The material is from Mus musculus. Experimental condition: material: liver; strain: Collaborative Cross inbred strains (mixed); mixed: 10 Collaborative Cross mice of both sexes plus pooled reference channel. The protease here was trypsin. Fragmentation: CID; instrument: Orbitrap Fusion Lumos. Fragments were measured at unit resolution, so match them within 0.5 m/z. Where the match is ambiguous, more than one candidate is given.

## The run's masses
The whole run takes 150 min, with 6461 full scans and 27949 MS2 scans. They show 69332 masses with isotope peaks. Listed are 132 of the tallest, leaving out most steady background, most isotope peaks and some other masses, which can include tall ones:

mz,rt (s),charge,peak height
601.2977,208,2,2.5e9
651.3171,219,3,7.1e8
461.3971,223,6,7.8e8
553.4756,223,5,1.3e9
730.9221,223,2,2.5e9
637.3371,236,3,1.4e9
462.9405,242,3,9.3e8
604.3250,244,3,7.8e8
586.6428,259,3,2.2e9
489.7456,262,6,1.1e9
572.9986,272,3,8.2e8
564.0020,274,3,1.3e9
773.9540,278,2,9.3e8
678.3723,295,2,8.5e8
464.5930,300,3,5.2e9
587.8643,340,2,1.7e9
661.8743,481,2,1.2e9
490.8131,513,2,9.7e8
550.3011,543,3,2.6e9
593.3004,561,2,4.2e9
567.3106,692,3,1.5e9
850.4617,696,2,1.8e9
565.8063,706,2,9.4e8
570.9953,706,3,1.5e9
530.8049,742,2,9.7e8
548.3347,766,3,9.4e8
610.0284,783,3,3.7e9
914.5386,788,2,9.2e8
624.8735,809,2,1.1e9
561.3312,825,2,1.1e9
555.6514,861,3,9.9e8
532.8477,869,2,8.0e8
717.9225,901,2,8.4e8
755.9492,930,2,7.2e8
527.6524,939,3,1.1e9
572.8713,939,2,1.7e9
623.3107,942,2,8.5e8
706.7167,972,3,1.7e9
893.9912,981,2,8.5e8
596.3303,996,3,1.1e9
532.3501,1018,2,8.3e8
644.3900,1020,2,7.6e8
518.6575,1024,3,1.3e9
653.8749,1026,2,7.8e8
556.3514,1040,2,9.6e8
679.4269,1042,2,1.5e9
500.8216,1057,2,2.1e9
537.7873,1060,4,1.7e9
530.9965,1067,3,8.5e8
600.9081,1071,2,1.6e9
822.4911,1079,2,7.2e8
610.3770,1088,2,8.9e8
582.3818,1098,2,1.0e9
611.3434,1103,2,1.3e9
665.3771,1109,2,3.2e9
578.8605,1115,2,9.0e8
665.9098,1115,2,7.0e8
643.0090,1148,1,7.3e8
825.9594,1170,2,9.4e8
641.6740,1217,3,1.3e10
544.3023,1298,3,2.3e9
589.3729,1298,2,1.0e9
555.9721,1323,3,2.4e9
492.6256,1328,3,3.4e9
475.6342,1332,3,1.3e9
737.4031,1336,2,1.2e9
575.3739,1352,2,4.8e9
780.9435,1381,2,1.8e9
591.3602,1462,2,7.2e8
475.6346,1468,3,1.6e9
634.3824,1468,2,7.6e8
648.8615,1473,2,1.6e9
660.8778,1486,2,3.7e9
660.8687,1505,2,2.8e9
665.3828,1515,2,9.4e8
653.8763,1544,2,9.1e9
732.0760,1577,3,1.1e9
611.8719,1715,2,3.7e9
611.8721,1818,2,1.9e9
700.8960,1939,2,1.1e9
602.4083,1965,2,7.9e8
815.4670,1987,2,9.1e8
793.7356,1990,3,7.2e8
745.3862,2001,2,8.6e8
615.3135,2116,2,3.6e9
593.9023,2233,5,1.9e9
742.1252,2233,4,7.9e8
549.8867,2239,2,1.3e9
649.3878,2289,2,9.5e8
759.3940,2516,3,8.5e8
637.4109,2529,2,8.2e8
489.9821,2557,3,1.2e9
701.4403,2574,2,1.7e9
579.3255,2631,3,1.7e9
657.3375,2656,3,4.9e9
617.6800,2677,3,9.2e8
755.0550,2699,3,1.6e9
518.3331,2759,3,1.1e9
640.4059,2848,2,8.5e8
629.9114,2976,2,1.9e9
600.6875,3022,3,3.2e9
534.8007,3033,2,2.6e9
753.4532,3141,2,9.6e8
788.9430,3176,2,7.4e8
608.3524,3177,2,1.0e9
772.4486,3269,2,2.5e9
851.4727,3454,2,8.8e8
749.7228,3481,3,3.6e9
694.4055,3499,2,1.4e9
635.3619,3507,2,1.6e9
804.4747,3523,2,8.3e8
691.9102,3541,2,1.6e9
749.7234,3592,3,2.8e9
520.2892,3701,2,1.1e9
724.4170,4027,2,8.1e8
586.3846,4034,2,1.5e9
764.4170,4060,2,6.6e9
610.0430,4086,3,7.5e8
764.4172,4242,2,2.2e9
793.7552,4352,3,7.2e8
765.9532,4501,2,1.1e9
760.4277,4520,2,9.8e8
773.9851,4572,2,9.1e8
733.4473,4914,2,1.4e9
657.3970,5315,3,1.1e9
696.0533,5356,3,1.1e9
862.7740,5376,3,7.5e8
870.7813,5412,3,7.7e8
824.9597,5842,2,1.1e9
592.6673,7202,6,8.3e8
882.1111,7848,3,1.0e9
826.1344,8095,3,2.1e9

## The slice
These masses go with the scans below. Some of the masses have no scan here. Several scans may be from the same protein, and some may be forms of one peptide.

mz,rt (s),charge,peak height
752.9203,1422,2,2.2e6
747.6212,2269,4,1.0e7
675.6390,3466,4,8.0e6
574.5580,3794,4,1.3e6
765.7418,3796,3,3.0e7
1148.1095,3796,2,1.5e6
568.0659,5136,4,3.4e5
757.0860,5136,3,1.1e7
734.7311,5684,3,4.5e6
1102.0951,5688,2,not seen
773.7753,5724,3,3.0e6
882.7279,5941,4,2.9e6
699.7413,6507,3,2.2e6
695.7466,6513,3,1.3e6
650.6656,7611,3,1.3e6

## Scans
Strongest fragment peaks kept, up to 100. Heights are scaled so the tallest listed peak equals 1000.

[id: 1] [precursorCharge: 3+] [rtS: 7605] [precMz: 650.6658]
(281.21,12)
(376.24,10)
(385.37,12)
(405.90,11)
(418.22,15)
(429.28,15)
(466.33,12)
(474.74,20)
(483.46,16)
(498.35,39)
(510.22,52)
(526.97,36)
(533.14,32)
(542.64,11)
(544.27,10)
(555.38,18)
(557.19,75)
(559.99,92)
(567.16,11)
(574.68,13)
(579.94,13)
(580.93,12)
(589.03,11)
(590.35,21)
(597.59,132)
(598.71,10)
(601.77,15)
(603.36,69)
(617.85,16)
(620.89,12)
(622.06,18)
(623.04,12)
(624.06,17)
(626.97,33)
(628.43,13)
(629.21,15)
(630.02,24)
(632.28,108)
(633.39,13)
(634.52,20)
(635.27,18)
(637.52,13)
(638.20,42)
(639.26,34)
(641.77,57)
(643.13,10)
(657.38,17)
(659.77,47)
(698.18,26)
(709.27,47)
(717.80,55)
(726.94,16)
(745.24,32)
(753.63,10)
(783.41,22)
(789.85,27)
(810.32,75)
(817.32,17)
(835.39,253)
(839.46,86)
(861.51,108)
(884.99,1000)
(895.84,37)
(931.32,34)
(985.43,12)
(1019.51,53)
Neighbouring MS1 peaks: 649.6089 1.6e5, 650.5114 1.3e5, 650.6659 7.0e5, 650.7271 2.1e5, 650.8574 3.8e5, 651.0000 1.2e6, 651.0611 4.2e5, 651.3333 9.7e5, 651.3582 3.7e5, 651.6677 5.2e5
What each peak is: b7^2+ (510.22) | y4 (533.14) | b8^2+ (603.36) | y5 (632.28) | y5 iso1 (633.39) | b9^2+ (659.77) | b10^2+ (709.27) | y6 (745.24) | b12^2+ (835.39) | b13^2+ (884.99) | b7 (1019.51)
Call: [+229.1629]-LNSLC[+57.0215]MAWLVDHVY
Assignment confidence: 99%

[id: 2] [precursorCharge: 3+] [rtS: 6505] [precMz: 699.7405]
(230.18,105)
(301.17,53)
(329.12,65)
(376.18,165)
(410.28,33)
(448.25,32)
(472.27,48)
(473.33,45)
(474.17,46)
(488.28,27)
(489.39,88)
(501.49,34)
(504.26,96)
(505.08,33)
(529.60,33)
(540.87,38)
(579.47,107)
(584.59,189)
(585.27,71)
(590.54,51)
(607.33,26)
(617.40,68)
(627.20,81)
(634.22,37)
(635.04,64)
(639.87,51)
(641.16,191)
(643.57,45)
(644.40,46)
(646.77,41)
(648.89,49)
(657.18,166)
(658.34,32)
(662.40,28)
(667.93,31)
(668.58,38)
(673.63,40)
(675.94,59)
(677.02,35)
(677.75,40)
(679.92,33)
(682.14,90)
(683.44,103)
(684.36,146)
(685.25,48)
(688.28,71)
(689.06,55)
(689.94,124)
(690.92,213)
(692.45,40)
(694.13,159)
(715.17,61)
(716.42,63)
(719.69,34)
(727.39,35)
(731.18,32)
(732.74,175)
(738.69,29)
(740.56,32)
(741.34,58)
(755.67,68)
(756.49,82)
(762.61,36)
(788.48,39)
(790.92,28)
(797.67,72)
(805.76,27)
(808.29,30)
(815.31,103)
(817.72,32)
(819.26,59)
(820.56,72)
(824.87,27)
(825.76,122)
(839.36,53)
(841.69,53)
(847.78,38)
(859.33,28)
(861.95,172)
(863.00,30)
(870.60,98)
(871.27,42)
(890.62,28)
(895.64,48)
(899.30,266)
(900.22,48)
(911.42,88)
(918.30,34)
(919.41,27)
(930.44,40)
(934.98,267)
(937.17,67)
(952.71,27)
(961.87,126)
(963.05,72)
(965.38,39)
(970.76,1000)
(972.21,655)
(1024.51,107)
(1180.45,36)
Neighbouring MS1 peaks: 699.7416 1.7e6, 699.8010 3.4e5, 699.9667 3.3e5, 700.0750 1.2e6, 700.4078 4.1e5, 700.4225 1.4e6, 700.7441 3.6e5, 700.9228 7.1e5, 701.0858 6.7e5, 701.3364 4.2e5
What each peak is: -
Call: unassigned

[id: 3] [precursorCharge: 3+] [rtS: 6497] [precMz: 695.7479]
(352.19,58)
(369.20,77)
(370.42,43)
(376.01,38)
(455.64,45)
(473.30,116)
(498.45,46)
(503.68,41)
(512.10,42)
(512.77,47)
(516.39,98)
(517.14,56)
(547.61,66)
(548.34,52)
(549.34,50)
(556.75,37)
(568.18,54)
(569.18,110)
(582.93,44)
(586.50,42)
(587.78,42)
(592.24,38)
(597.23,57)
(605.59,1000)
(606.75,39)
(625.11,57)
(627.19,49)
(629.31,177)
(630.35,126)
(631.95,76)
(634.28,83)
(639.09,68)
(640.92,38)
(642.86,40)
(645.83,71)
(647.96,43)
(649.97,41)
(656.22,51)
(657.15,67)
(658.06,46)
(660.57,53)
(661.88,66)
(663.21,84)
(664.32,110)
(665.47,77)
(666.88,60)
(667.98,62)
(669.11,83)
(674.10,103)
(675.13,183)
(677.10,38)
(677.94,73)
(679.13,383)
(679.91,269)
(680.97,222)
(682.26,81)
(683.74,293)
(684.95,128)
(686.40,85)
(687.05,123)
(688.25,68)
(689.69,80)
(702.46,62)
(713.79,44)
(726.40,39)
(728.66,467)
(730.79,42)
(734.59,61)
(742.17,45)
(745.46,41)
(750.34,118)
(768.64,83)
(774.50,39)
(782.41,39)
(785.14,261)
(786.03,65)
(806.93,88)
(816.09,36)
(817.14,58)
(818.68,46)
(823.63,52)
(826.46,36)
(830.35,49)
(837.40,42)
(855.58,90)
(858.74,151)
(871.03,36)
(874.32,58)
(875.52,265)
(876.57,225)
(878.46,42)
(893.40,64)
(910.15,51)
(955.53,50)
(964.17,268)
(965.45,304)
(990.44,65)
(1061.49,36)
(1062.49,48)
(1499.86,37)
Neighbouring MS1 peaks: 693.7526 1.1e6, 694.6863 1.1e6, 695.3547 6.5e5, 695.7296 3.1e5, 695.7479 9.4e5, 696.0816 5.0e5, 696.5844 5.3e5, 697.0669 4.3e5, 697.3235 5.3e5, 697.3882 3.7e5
What each peak is: y3 (369.20) | y4 (516.39) | b3 (586.50) | b10^2+ (605.59) | y5 (629.31) | b11^2+ (679.13) | b4 (683.74) | y6 or b12^2+ (728.66) | y14^2+ (750.34) | b13^2+ (785.14) | b14^2+ (858.74) | y7 (875.52)
Call: [+229.1629]-SLRPGVAIADFVIFPPR isolated at M+1
Assignment confidence: 90%
Runners-up: [+229.1629]-K[+229.1629]HVSSPDVTTAQK[+229.1629], 5%
More than one peptide fits the precursor and some of the fragments.

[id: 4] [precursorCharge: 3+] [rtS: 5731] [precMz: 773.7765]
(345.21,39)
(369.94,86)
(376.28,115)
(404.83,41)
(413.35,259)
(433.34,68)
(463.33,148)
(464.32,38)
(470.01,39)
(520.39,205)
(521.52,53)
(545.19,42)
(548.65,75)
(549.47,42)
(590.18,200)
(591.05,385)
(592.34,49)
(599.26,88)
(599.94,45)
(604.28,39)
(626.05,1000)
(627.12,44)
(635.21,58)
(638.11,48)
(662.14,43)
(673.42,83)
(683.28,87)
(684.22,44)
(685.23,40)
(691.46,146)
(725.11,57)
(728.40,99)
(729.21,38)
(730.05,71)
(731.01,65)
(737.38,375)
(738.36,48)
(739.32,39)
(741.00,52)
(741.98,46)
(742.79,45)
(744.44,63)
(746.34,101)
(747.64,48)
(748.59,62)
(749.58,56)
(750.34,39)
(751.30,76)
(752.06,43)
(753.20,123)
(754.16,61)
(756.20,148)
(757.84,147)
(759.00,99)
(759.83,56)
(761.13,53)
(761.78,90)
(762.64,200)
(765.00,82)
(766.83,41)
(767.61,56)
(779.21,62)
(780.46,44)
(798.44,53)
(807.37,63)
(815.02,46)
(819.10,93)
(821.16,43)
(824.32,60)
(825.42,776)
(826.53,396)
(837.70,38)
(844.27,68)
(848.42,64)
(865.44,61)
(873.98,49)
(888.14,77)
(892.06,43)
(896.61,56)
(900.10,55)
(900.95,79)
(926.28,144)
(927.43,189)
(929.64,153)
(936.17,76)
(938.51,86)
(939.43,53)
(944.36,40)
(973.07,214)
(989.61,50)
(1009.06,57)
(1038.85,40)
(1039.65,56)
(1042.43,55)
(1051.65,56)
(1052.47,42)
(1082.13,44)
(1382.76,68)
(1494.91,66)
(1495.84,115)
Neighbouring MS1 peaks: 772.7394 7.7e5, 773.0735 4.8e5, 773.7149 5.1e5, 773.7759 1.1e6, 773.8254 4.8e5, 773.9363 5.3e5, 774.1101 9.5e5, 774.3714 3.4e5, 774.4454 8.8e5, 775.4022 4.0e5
What each peak is: y1 (376.28) | y5^2+ (413.35) | y2 (463.33) | y2 iso1 (464.32) | b7^2+ (520.39) | b3 (545.19) | b9^2+ (599.26) | b10-H2O^2+ (626.05) | b11^2+ (691.46) | y4 (728.40) | y4 iso1 (729.21) | y5 (825.42) | y5 iso1 (826.53) | y14^2+ (888.14) | y6 (938.51) | y6 iso1 (939.43) | b7 (1039.65) | y7 (1051.65) | y7 iso1 (1052.47) | b12 (1494.91)
Call: [+229.1629]-ISDYAFLGTALLPHQSK[+229.1629]
Assignment confidence: 99%

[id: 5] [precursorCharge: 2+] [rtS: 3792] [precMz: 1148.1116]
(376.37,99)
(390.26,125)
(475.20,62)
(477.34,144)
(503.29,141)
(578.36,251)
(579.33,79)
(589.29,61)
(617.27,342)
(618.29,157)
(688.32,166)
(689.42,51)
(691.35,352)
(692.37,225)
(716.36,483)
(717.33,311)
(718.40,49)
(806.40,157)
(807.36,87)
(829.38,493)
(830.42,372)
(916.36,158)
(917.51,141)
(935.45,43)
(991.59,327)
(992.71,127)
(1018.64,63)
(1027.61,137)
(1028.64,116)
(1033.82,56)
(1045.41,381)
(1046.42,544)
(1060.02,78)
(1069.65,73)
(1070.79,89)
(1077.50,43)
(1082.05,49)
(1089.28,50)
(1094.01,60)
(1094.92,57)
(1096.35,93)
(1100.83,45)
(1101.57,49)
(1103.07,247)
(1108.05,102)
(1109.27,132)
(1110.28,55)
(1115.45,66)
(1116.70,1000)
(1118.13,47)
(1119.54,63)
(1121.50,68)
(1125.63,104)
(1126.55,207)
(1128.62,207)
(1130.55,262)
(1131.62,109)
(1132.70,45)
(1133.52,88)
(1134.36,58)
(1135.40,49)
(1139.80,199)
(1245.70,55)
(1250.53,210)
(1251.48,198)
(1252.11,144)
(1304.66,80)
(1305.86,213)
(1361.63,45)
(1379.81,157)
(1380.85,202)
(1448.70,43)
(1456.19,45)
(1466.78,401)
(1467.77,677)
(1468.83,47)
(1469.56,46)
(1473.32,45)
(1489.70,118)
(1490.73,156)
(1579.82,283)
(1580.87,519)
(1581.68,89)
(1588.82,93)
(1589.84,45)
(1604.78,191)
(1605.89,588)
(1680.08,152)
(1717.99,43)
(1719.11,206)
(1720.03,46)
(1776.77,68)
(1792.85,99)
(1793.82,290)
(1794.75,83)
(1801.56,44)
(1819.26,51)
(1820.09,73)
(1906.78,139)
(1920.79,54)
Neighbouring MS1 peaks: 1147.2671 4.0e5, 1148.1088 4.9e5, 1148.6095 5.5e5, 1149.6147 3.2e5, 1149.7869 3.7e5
What each peak is: y1 (376.37) | b1 (390.26) | a2 (475.20) | y2 (477.34) | b2 (503.29) | y3 (578.36) | y3 iso1 (579.33) | a3 (589.29) | b3 (617.27) | b3 iso1 (618.29) | a4 (688.32) | y4 (691.35) | b4 (716.36) | y5 (806.40) | y5 iso1 (807.36) | b5 (829.38) | b6 (916.36) | y7 (991.59) | y7 iso1 (992.71) | b7-H2O (1027.61) | b7 (1045.41) | b8-H2O (1126.55) | y8-H2O (1133.52) | y8-H2O iso1 (1134.36) | y9 (1250.53) | y9 iso1 (1251.48) | b9 (1304.66) | y10 (1379.81) | y11-H2O (1448.70) | y11 (1466.78) | b11 (1489.70) | y12 (1579.82) | b12 (1604.78) | b13 (1717.99) | y14 (1792.85)
Call: [+229.1629]-C[+57.0215]INVLSEVC[+57.0215]GQDITTK[+229.1629]
Assignment confidence: 99%

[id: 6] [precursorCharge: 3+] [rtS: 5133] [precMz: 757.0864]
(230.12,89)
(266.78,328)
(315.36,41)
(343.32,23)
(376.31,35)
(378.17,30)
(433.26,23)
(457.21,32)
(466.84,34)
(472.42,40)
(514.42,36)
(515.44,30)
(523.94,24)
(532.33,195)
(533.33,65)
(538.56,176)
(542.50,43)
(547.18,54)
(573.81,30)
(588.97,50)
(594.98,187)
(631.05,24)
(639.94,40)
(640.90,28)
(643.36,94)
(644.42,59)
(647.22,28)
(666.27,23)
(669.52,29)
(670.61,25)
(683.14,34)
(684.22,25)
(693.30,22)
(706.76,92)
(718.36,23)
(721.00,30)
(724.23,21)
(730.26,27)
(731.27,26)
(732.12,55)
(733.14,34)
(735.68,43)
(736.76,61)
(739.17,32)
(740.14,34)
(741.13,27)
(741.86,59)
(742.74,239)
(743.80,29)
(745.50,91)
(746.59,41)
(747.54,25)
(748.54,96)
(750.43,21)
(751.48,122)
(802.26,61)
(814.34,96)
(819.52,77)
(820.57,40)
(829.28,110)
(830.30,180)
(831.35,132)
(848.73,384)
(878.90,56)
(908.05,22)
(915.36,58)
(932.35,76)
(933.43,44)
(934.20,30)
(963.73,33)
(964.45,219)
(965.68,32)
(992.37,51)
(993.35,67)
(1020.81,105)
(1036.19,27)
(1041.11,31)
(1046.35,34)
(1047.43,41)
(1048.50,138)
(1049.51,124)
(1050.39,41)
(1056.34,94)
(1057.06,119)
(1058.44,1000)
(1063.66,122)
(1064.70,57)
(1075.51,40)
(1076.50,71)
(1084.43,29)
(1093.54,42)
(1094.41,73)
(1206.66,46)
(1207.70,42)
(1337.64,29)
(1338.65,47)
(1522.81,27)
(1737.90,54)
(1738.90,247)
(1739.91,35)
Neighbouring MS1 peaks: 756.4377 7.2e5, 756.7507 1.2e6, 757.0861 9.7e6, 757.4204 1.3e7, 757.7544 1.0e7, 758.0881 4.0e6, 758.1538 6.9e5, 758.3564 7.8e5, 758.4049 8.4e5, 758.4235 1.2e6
What each peak is: y2^2+ (266.78) | b1 (343.32) | b2 (457.21) | y6^2+ (466.84) | y2 (532.33) | y2 iso1 (533.33) | b7-H2O^2+ (538.56) | y8^2+ (588.97) | b8-H2O^2+ (594.98) | b4 (643.36) | b9^2+ (669.52) | y10^2+ (721.00) | y4 (748.54) | precursor-H2O^3+ (751.48) | y11^2+ (814.34) | y5 (819.52) | y5 iso1 (820.57) | y14^2+ or a6 (964.45) | b14^2+ (1048.50) | y7 (1063.66) | y7 iso1 (1064.70) | b7-H2O (1075.51) | b7-NH3 (1076.50) | b7 (1093.54) | b8 (1206.66) | b8 iso1 (1207.70) | b9 (1337.64) | b13 (1737.90) | y12-NH3 (1738.90) | y12-NH3 iso1 (1739.91)
Call: [+229.1629]-INGEWYTIMLATDK[+229.1629]R
Assignment confidence: 99%

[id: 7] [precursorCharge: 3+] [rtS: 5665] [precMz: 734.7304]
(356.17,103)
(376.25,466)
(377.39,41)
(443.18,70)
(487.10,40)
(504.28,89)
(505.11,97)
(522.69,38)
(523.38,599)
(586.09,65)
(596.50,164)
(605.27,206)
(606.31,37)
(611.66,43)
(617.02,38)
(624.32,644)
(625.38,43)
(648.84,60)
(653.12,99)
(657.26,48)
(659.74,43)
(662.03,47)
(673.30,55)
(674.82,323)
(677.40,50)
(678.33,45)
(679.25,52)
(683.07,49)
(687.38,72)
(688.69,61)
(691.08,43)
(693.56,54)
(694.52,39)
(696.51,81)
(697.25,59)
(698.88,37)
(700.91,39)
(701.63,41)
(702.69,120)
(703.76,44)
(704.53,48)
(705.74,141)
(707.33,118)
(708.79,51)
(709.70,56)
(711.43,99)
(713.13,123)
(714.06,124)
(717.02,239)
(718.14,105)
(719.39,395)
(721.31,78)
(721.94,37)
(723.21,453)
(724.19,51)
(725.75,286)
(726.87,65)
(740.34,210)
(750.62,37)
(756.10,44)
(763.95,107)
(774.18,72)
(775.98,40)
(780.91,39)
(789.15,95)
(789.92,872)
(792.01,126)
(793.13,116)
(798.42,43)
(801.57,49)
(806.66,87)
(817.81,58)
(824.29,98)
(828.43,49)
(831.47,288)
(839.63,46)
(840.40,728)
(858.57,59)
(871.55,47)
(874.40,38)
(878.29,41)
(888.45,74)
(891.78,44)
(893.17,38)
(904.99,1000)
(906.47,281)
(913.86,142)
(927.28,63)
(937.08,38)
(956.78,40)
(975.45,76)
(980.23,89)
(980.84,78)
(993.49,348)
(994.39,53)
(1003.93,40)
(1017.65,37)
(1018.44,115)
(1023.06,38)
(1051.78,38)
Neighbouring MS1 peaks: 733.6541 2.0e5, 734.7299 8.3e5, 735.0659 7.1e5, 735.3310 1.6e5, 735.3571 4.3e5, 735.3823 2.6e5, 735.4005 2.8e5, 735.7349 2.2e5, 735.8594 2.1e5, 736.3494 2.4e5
What each peak is: y1 (376.25) | y1 iso1 (377.39) | y2 (523.38) | y8^2+ (605.27) | y3 (624.32) | y3 iso1 (625.38) | b10^2+ (674.82) | y10-H2O^2+ (696.51) | y10^2+ (705.74) | b11^2+ (740.34) | b12^2+ (789.92) | b13-H2O^2+ (831.47) | b13^2+ (840.40) | b6-H2O (888.45) | b14-H2O^2+ (904.99) | b6 (906.47) | b14^2+ (913.86) | b7 (993.49) | b7 iso1 (994.39)
Call: [+229.1629]-LASEYLSPEEMVTFK[+229.1629]
Assignment confidence: 99%

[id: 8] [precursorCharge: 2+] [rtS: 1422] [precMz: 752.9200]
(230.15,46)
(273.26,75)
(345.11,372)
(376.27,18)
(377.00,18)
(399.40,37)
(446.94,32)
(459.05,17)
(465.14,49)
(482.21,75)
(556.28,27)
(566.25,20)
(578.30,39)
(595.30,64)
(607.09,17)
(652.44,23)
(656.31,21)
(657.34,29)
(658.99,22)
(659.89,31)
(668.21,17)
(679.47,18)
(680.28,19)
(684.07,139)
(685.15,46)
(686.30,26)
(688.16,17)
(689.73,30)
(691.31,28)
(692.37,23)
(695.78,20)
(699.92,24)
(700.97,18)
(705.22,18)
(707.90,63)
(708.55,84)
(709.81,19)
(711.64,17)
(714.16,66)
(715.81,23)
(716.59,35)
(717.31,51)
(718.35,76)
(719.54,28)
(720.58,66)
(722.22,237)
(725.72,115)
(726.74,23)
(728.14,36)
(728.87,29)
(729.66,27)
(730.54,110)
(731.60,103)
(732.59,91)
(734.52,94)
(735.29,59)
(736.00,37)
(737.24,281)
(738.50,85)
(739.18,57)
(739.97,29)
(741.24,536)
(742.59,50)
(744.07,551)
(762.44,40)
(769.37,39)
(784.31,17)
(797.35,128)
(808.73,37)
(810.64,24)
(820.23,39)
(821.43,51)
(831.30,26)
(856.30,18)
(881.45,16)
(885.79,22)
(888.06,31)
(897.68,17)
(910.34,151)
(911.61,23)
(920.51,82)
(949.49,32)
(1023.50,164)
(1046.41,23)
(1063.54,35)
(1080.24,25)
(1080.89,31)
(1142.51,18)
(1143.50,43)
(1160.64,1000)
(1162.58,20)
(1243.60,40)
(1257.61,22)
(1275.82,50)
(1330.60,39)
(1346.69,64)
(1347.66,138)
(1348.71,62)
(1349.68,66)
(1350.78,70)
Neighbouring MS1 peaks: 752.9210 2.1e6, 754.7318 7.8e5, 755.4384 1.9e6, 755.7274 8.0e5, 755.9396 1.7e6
What each peak is: b1 (345.11) | y4-NH3 (465.14) | y4 (482.21) | b3 (556.28) | y5-NH3 (578.30) | y5 (595.30) | a4 (656.31) | b4 (684.07) | b4 iso1 (685.15) | y6-NH3 (691.31) | y6 (708.55) | precursor-H2O^2+ (744.07) | b5 (797.35) | y7 (821.43) | b6 (910.34) | y8 (949.49) | b7 (1023.50) | y9-NH3 (1046.41) | y10-NH3 (1143.50) | y10 (1160.64) | b9 (1243.60) | b10 (1330.60)
Call: [+229.1629]-DPNQILIGYSR
Assignment confidence: 99%

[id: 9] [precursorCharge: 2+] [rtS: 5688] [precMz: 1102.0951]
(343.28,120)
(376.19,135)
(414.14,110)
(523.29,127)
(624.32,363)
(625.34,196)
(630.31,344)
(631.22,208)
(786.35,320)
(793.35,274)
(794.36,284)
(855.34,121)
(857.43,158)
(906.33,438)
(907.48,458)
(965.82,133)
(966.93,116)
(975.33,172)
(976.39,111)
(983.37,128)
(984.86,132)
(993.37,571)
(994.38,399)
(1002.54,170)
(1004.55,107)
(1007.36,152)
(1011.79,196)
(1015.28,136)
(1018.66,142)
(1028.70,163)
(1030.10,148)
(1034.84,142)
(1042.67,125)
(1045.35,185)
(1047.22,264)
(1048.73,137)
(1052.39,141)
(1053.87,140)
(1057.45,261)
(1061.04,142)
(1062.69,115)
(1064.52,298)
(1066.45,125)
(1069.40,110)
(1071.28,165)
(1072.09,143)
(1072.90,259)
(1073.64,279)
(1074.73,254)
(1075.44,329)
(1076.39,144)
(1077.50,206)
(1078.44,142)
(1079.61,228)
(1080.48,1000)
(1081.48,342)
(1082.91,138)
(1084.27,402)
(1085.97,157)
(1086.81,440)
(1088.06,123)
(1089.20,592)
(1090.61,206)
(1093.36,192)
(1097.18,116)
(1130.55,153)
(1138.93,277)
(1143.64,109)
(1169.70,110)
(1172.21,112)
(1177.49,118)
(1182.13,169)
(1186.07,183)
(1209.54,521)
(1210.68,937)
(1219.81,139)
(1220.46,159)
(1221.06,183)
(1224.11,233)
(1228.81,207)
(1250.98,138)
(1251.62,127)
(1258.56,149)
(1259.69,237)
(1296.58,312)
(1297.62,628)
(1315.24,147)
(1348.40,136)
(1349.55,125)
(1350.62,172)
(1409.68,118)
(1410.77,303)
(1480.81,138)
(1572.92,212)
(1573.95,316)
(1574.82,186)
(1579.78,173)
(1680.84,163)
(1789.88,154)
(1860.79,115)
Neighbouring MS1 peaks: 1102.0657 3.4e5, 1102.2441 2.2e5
What each peak is: b1 (343.28) | y1 (376.19) | b2 (414.14) | y2 (523.29) | y3 (624.32) | y3 iso1 (625.34) | b4 (630.31) | b5 (793.35) | b6 (906.33) | y6 (983.37) | b7 (993.37) | b7 iso1 (994.38) | b8 (1090.61) | y8 (1209.54) | y9 (1296.58) | y10 (1409.68)
Call: [+229.1629]-LASEYLSPEEMVTFK[+229.1629] isolated at M+1
Assignment confidence: 99%

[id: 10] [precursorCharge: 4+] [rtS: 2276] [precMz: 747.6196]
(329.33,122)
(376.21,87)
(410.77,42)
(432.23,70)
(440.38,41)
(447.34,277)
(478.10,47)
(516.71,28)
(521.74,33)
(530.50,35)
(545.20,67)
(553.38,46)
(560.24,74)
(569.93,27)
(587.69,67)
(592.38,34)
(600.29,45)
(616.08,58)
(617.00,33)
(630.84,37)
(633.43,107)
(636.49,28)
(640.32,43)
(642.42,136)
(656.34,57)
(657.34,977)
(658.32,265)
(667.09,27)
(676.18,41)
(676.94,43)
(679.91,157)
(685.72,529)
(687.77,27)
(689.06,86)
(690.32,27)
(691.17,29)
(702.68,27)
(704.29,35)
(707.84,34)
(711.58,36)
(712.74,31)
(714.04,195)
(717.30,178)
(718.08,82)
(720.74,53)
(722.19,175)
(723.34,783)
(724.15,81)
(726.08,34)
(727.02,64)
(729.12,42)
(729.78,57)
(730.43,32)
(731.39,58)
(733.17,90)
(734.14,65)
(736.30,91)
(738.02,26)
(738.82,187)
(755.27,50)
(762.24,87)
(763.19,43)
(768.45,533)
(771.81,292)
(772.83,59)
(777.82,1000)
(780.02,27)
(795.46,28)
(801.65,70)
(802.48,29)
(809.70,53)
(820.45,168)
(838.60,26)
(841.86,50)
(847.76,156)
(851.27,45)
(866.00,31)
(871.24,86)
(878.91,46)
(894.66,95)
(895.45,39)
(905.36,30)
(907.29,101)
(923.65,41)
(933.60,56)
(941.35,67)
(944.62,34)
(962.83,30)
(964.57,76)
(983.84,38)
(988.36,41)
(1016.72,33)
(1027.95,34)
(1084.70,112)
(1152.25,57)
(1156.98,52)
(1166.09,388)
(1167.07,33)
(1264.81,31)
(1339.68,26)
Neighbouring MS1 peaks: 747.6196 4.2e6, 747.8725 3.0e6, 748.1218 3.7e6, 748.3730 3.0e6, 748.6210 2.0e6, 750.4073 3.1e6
What each peak is: y4^2+ (329.33) | y1 (376.21) | y2 (447.34) | b2 (545.20) | y3 (560.24) | y4 (657.34) | y4 iso1 (658.32) | b15^3+ (685.72) | y15^3+ (689.06) | b16^3+ (723.34) | b11^2+ (733.17) | y10^2+ (762.24) | b17^3+ (777.82) | y5 (820.45) | b19^3+ (847.76) | y12^2+ (878.91) | b13^2+ (894.66) | y13^2+ (907.29) | y6 (933.60) | y14^2+ (964.57) | b16^2+ (1084.70) | b17^2+ (1166.09)
Call: [+229.1629]-EWGYASHNGPDHWHELYPIAK[+229.1629] with a sodium ion in place of a proton (+21.982 Da) (unlocalised)
Assignment confidence: 90%

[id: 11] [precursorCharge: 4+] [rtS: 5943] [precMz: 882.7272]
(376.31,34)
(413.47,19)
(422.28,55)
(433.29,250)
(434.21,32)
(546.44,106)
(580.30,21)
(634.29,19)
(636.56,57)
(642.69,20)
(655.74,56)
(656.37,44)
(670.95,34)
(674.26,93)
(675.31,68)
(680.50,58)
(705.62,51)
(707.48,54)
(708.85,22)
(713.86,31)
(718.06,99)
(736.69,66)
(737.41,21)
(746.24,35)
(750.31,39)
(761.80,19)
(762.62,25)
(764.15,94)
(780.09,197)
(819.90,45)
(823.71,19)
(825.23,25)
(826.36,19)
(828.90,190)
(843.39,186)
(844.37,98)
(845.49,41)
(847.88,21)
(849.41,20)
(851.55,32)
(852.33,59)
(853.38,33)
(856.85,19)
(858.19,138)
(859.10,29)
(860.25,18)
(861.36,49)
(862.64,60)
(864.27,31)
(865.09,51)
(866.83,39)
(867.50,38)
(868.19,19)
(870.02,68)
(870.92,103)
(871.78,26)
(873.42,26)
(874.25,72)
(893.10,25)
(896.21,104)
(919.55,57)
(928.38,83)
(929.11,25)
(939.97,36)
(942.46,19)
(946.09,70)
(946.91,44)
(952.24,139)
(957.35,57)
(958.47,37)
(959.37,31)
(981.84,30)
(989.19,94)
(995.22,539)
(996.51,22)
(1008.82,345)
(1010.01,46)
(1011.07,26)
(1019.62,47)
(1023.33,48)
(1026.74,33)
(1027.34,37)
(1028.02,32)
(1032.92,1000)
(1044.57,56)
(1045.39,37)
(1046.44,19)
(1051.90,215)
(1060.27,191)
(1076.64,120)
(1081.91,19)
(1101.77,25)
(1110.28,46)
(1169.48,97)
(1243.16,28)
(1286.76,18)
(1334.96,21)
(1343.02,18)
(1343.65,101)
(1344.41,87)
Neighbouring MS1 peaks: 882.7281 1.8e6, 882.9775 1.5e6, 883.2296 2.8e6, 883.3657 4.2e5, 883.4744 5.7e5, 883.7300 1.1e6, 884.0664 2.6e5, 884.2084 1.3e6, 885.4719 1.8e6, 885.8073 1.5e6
What each peak is: y1 (376.31) | y2 (433.29) | y2 iso1 (434.21) | y3 (546.44) | b18^3+ (718.06) | b5 (750.31) | b12^2+ (764.15) | b20^3+ (780.09) | b21^3+ (828.90) | y6 (843.39) | y6 iso1 (844.37) | b22^3+ (858.19) | b14^2+ (870.02) | b15^2+ (919.55) | b24^3+ or b7-H2O (928.38) | b26^3+ (995.22) | b17^2+ (1019.62) | b27^3+ (1032.92) | y8 (1044.57) | y8 iso1 (1045.39) | b28^3+ (1051.90) | b20^2+ (1169.48) | b23^2+ (1343.65)
Call: [+229.1629]-NVLGHPVSDQHLPDVSLIGEFSNPAELGK[+229.1629]
Assignment confidence: 99%

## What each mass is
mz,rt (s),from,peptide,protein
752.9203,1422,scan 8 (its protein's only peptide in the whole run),[+229.1629]-DPNQILIGYSR,Llgl2 (rests on one peptide)
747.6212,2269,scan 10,[+229.1629]-EWGYASHNGPDHWHELYPIAK[+229.1629] with a sodium ion in place of a proton (+21.982 Da); the site is not settled,Ca3
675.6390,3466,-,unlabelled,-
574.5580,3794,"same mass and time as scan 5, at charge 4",[+229.1629]-C[+57.0215]INVLSEVC[+57.0215]GQDITTK[+229.1629],Ppp2r1a
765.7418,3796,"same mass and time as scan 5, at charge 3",[+229.1629]-C[+57.0215]INVLSEVC[+57.0215]GQDITTK[+229.1629],Ppp2r1a
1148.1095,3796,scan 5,[+229.1629]-C[+57.0215]INVLSEVC[+57.0215]GQDITTK[+229.1629],Ppp2r1a
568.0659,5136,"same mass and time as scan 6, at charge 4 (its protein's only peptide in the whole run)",[+229.1629]-INGEWYTIMLATDK[+229.1629]R,Mup20 (rests on one peptide)
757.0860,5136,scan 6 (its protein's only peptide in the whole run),[+229.1629]-INGEWYTIMLATDK[+229.1629]R,Mup20 (rests on one peptide)
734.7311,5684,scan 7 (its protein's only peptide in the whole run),[+229.1629]-LASEYLSPEEMVTFK[+229.1629],Sart1 (rests on one peptide)
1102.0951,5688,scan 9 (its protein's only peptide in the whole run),[+229.1629]-LASEYLSPEEMVTFK[+229.1629] isolated at M+1,Sart1 (rests on one peptide)
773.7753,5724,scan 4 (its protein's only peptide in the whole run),[+229.1629]-ISDYAFLGTALLPHQSK[+229.1629],Acot8 (rests on one peptide)
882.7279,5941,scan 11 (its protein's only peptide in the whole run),[+229.1629]-NVLGHPVSDQHLPDVSLIGEFSNPAELGK[+229.1629],Hook2 (rests on one peptide)
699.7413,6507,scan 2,unlabelled,-
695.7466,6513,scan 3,[+229.1629]-SLRPGVAIADFVIFPPR isolated at M+1,Hgd
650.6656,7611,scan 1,[+229.1629]-LNSLC[+57.0215]MAWLVDHVY,Ppp2r1a (or a close relative)

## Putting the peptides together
- Scans 1 and 5: 2 peptides of Serine/threonine-protein phosphatase 2A 65 kDa regulatory subunit A alpha isoform (Ppp2r1a, Q76MZ3). These scans cover residues 443-456 and 504-519 of its 589 residues. 1 of the peptides could also come from a close relative.